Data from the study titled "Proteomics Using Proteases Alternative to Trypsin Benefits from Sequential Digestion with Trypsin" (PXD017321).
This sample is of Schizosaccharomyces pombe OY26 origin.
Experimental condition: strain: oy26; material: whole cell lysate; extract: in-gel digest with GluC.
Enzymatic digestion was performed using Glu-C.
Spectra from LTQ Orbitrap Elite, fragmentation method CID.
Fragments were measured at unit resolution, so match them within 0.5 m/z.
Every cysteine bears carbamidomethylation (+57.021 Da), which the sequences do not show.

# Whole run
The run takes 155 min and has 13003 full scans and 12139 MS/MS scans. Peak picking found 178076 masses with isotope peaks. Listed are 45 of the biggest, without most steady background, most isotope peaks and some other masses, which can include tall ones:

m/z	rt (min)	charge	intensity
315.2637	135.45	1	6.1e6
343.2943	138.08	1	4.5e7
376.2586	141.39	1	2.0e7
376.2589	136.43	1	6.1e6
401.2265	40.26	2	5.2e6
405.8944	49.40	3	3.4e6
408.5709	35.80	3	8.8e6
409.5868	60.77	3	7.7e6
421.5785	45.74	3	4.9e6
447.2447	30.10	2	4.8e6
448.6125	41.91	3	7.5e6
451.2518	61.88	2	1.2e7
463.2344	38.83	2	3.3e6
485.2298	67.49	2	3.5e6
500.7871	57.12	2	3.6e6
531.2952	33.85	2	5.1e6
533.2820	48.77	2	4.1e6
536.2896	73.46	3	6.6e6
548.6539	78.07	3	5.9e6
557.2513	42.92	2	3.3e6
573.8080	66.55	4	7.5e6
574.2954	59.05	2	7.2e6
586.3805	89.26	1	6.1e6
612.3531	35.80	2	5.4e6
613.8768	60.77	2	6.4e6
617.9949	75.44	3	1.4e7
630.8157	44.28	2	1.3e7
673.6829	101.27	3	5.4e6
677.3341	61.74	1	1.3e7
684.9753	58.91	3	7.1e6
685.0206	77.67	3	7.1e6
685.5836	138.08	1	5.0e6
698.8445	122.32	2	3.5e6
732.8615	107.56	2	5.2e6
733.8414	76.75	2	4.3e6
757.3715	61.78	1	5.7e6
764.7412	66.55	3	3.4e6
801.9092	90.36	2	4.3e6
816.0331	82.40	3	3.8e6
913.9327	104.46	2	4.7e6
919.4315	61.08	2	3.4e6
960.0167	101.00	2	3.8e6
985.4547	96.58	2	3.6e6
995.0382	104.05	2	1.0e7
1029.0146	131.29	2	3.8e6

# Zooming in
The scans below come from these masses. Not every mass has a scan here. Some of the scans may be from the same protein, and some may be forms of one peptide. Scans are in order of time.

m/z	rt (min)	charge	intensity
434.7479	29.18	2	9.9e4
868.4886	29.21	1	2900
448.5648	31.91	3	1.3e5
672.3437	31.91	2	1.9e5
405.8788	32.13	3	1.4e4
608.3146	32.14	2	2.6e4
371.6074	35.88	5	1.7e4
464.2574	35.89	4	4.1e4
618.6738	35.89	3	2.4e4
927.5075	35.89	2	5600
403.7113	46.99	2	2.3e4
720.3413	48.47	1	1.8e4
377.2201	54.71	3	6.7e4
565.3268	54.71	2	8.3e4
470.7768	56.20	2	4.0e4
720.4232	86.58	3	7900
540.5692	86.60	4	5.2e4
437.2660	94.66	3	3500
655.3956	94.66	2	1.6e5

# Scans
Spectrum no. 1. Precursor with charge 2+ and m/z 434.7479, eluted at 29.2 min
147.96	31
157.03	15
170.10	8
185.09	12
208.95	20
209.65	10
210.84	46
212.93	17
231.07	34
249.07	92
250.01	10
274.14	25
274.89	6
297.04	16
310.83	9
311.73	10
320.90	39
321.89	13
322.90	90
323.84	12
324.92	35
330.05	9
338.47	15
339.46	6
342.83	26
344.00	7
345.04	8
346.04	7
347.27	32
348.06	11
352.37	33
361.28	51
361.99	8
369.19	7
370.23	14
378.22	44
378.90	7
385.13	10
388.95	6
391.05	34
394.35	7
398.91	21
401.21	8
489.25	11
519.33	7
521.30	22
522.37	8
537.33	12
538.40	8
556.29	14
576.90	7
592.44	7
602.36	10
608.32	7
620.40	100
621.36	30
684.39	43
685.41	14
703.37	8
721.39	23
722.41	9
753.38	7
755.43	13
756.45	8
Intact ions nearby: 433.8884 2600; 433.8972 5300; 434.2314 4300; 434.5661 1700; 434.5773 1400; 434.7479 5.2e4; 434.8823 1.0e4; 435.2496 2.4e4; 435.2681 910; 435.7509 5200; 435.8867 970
Suggested sequence: LAKHAVTE, probability 0.99
Fragment ions:
* 147.96 = y_1
* 157.03 = a_2
* 185.09 = b_2
* 249.07 = y_2
* 310.83 = b_6++
* 342.83 = y_6++
* 361.28 = b_7++
* 369.19 = y_7-H2O++
* 378.22 = y_7++
* 401.21 = y_4-H2O
* 521.30 = b_5
* 522.37 = b_5 isotope
* 556.29 = y_5
* 592.44 = a_6
* 602.36 = b_6-H2O
* 620.40 = b_6
* 621.36 = b_6 isotope
* 684.39 = y_6
* 685.41 = y_6 isotope
* 703.37 = b_7-H2O
* 721.39 = b_7
* 722.41 = b_7 isotope
* 755.43 = y_7
* 756.45 = y_7 isotope

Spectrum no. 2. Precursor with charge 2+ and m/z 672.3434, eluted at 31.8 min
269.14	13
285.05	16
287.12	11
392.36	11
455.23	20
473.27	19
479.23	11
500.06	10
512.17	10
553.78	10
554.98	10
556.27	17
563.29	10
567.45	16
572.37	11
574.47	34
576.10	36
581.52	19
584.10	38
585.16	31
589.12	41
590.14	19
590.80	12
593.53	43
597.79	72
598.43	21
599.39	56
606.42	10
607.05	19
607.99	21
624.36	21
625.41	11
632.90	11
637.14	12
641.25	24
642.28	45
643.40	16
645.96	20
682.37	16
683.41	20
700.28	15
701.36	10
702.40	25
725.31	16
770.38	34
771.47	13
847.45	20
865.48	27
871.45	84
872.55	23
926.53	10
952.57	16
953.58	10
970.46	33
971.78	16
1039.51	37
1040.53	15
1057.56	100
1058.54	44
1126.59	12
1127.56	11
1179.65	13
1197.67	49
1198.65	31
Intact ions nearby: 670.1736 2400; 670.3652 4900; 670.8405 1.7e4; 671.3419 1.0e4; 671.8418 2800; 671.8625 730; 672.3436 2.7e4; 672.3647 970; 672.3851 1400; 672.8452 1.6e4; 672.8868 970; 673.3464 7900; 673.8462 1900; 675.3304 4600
Suggested sequence: GTKSVTKYSSSAQ, probability 0.99
Fragment ions:
* 269.14 = b_3-H2O
* 287.12 = b_3 or y_3-H2O
* 455.23 = b_5-H2O
* 473.27 = b_5
* 479.23 = y_5
* 556.27 = b_6-H2O
* 574.47 = b_6
* 593.53 = y_11++
* 599.39 = b_12++
* 642.28 = y_6
* 643.40 = y_6 isotope
* 702.40 = b_7
* 770.38 = y_7
* 771.47 = y_7 isotope
* 847.45 = b_8-H2O
* 865.48 = b_8
* 871.45 = y_8
* 872.55 = y_8 isotope
* 952.57 = b_9
* 953.58 = b_9 isotope
* 970.46 = y_9
* 1039.51 = b_10
* 1057.56 = y_10
* 1058.54 = y_10 isotope
* 1126.59 = b_11
* 1127.56 = b_11 isotope
* 1179.65 = b_12-H2O
* 1197.67 = b_12
* 1198.65 = b_12 isotope

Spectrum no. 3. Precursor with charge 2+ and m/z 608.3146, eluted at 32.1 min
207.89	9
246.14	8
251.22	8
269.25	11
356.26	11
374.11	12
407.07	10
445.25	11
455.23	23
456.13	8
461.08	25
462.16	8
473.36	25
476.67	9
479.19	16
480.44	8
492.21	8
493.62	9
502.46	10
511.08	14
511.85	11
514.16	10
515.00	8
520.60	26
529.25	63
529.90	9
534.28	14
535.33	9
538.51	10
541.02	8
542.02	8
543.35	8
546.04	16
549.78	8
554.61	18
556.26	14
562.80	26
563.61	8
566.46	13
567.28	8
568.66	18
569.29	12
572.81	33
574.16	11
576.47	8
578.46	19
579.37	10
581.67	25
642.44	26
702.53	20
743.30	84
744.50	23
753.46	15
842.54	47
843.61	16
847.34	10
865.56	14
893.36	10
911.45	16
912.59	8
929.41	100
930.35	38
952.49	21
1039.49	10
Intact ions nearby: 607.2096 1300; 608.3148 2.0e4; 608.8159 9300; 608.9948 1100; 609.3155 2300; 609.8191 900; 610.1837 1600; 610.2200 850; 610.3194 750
Compared with scan 2, the neutral mass is about 128.06 Da lighter. Recurring here: scan 2's b_5, b_7 and b_8. Moved by the same mass: scan 2's y_6 to 514.16 (y_5 here), y_7 to 642.44 (y_6 here), y_8 to 743.30 (y_7 here), y_9 to 842.54 (y_8 here), y_10 to 929.41 (y_9 here).
Suggested sequence: GTKSVTKYSSSA, probability 0.99
Fragment ions:
* 269.25 = b_3-H2O
* 356.26 = b_4-H2O
* 473.36 = b_5
* 514.16 = y_5
* 529.25 = y_10++
* 642.44 = y_6
* 702.53 = b_7
* 743.30 = y_7
* 842.54 = y_8
* 843.61 = y_8 isotope
* 865.56 = b_8
* 929.41 = y_9
* 930.35 = y_9 isotope

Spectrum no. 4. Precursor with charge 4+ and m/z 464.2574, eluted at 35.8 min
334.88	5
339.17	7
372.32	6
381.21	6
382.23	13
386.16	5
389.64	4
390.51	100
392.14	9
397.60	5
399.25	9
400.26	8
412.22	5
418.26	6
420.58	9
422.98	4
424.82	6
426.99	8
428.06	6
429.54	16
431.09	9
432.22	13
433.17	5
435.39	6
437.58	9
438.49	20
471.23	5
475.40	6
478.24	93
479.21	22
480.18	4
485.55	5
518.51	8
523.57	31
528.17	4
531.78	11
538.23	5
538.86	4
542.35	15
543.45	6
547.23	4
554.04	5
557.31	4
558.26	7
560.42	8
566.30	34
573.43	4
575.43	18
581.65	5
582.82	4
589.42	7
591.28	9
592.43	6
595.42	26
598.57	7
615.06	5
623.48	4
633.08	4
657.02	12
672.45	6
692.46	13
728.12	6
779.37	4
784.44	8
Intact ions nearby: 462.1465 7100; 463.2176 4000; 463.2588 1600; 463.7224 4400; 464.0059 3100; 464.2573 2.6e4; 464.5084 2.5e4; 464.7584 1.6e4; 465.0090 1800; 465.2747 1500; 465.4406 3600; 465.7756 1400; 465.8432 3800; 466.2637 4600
Suggested sequence: ASKLAAYNKKSTISSRE, probability 0.99
Fragment ions:
* 382.23 = b_4-H2O
* 390.51 = y_7++
* 438.49 = y_11+++
* 471.23 = b_5
* 478.24 = y_4
* 479.21 = y_4 isotope
* 523.57 = y_14+++
* 542.35 = b_6
* 543.45 = b_6 isotope
* 566.30 = y_15+++ or y_10-H2O++
* 575.43 = y_10++
* 591.28 = y_5
* 657.02 = y_11++
* 692.46 = y_6 or y_12++
* 779.37 = y_7
* 784.44 = y_14++

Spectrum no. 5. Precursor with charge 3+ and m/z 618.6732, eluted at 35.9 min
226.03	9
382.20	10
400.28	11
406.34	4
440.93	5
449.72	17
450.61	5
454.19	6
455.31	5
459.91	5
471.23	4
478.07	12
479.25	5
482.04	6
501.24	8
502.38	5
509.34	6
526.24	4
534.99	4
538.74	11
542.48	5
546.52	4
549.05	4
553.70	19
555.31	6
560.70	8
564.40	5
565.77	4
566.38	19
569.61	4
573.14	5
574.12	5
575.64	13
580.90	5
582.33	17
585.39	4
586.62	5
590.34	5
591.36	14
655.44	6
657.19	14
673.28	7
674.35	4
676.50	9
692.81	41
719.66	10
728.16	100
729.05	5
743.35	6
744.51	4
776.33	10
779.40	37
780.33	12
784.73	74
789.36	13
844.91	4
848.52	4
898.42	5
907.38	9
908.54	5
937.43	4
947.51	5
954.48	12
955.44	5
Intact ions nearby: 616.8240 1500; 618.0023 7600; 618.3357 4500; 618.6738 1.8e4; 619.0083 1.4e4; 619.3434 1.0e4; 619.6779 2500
The same neutral mass as scan 4, at another charge and at about the same time. Shared peaks include scan 4's b_5, b_6, y_4, y_5, y_7, y_10++, y_11++ and y_14++.
Suggested sequence: ASKLAAYNKKSTISSRE, probability 0.99
Fragment ions:
* 382.20 = b_4-H2O
* 400.28 = b_4
* 471.23 = b_5
* 478.07 = y_4
* 479.25 = y_4 isotope
* 538.74 = b_10++
* 542.48 = b_6
* 566.38 = y_15+++ or y_10-H2O++
* 575.64 = y_10++
* 582.33 = b_11++
* 591.36 = y_5
* 657.19 = y_11++
* 692.81 = y_12++
* 728.16 = y_13++
* 776.33 = b_15++
* 779.40 = y_7
* 780.33 = y_7 isotope
* 784.73 = y_14++
* 848.52 = y_15++
* 907.38 = y_8
* 908.54 = y_8 isotope
* 947.51 = b_9

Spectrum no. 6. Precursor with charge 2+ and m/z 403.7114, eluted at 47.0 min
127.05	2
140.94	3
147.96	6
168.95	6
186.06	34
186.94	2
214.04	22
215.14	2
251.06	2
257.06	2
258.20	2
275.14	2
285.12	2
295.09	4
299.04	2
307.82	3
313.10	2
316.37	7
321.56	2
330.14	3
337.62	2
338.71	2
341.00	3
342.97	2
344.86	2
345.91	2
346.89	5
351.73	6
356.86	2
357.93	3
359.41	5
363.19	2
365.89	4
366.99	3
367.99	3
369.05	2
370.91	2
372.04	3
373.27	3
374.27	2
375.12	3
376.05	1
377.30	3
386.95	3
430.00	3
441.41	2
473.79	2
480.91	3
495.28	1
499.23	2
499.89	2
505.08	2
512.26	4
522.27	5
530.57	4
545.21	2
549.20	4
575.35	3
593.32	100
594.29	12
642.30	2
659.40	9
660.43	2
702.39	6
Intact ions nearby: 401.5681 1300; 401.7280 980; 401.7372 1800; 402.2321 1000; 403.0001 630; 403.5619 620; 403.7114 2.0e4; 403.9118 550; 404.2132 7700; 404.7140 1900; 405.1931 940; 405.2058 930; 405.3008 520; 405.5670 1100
Suggested sequence: NVARAFE, probability 0.99
Fragment ions:
* 147.96 = y_1
* 186.06 = a_2
* 214.04 = b_2
* 285.12 = b_3
* 295.09 = y_2
* 512.26 = b_5
* 522.27 = y_4
* 575.35 = y_5-H2O
* 593.32 = y_5
* 594.29 = y_5 isotope
* 642.30 = b_6-NH3
* 659.40 = b_6
* 660.43 = b_6 isotope

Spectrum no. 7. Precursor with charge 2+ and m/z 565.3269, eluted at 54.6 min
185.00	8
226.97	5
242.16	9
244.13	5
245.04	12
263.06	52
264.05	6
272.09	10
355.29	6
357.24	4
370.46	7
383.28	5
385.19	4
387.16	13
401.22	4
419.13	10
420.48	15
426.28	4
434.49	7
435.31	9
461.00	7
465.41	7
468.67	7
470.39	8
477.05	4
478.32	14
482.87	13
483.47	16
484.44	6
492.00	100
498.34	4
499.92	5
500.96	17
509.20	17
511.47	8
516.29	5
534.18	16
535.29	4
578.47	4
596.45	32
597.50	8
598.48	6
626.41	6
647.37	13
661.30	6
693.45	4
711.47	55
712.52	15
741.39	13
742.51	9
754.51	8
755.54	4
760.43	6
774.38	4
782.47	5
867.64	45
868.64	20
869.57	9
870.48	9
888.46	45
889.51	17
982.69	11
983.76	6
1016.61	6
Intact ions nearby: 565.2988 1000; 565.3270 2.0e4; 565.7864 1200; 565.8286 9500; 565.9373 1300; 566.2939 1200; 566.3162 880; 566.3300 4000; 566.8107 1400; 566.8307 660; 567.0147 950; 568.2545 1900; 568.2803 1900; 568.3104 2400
Suggested sequence: IKKLIDGVDE, probability 0.99
Fragment ions:
* 242.16 = b_2
* 245.04 = y_2-H2O
* 263.06 = y_2
* 401.22 = y_4-H2O
* 419.13 = y_4
* 465.41 = b_4-H2O
* 483.47 = b_4
* 484.44 = b_4 isotope
* 492.00 = b_9++
* 516.29 = y_5-H2O
* 534.18 = y_5
* 535.29 = y_5 isotope
* 578.47 = b_5-H2O
* 596.45 = b_5
* 597.50 = b_5 isotope
* 647.37 = y_6
* 693.45 = b_6-H2O
* 711.47 = b_6
* 712.52 = b_6 isotope
* 760.43 = y_7
* 867.64 = b_8
* 868.64 = b_8 isotope
* 888.46 = y_8
* 889.51 = y_8 isotope
* 982.69 = b_9
* 983.76 = b_9 isotope
* 1016.61 = y_9

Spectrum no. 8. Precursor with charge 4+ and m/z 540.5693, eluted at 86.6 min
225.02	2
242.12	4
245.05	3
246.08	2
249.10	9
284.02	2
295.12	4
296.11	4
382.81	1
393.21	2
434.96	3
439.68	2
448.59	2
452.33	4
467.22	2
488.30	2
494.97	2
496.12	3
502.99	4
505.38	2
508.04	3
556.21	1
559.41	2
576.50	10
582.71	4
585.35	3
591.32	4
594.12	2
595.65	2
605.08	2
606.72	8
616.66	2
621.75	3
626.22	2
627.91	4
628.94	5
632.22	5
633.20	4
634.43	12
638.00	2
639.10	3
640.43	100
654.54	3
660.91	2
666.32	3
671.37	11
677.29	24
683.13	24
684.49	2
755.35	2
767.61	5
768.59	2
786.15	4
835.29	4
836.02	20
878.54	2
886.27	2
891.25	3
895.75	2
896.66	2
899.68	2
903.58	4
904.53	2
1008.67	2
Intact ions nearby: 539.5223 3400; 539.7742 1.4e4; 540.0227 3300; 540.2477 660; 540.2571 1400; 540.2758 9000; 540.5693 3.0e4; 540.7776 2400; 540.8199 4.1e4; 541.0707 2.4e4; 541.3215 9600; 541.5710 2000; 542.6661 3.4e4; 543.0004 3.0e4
Suggested sequence: IQTAVRLILPGELAKHAVTE, probability 0.99
Fragment ions:
* 242.12 = b_2
* 249.10 = y_2
* 576.50 = y_11++
* 634.43 = y_18-H2O+++ or y_18-NH3+++
* 640.43 = y_18+++
* 666.32 = y_6-H2O
* 671.37 = b_19+++
* 683.13 = y_19+++

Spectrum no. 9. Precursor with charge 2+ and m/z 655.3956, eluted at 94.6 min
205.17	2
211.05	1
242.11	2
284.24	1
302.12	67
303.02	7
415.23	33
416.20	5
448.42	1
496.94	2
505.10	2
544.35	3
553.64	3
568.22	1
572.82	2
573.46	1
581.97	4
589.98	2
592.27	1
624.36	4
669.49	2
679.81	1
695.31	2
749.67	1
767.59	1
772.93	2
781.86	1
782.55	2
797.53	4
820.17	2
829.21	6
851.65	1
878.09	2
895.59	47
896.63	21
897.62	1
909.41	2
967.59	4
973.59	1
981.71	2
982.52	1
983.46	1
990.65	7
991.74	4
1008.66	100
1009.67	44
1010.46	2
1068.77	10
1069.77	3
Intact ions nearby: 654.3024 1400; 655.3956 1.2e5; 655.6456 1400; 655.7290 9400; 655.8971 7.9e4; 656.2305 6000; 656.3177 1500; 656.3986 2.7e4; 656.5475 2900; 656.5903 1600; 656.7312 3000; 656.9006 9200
Suggested sequence: IQTAVRLILPGE, probability 0.99
Fragment ions:
* 205.17 = y_2
* 302.12 = y_3
* 415.23 = y_4
* 416.20 = y_4 isotope
* 581.97 = b_11++
* 669.49 = b_6
* 782.55 = b_7
* 797.53 = y_7
* 895.59 = b_8
* 896.63 = y_8
* 897.62 = y_8 isotope
* 967.59 = y_9
* 990.65 = b_9-H2O
* 1008.66 = b_9
* 1009.67 = b_9 isotope
* 1068.77 = y_10
* 1069.77 = y_10 isotope

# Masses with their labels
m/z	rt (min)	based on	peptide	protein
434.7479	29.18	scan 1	LAKHAVTE	htb1
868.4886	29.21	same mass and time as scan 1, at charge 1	LAKHAVTE	htb1
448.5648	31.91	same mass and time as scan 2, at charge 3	GTKSVTKYSSSAQ	htb1
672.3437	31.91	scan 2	GTKSVTKYSSSAQ	htb1
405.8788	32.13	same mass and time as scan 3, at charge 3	GTKSVTKYSSSA	htb1
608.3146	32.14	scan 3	GTKSVTKYSSSA	htb1
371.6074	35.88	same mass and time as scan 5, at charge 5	ASKLAAYNKKSTISSRE	htb1
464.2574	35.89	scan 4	ASKLAAYNKKSTISSRE	htb1
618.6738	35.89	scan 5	ASKLAAYNKKSTISSRE	htb1
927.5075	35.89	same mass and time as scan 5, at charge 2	ASKLAAYNKKSTISSRE	htb1
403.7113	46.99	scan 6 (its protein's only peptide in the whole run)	NVARAFE	rhb1 (rests on one peptide)
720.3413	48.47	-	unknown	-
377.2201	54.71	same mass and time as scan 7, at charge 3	IKKLIDGVDE	fps1
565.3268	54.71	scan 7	IKKLIDGVDE	fps1
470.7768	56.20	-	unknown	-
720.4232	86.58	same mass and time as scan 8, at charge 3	IQTAVRLILPGELAKHAVTE	htb1
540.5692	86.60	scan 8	IQTAVRLILPGELAKHAVTE	htb1
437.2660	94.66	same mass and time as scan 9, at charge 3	IQTAVRLILPGE	htb1
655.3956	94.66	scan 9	IQTAVRLILPGE	htb1

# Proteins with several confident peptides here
- Scans 1, 2, 3, 4, 5, 8 and 9: 6 peptides of Histone H2B-alpha (htb1, P04913). These scans cover residues 77-126 of its 126 residues.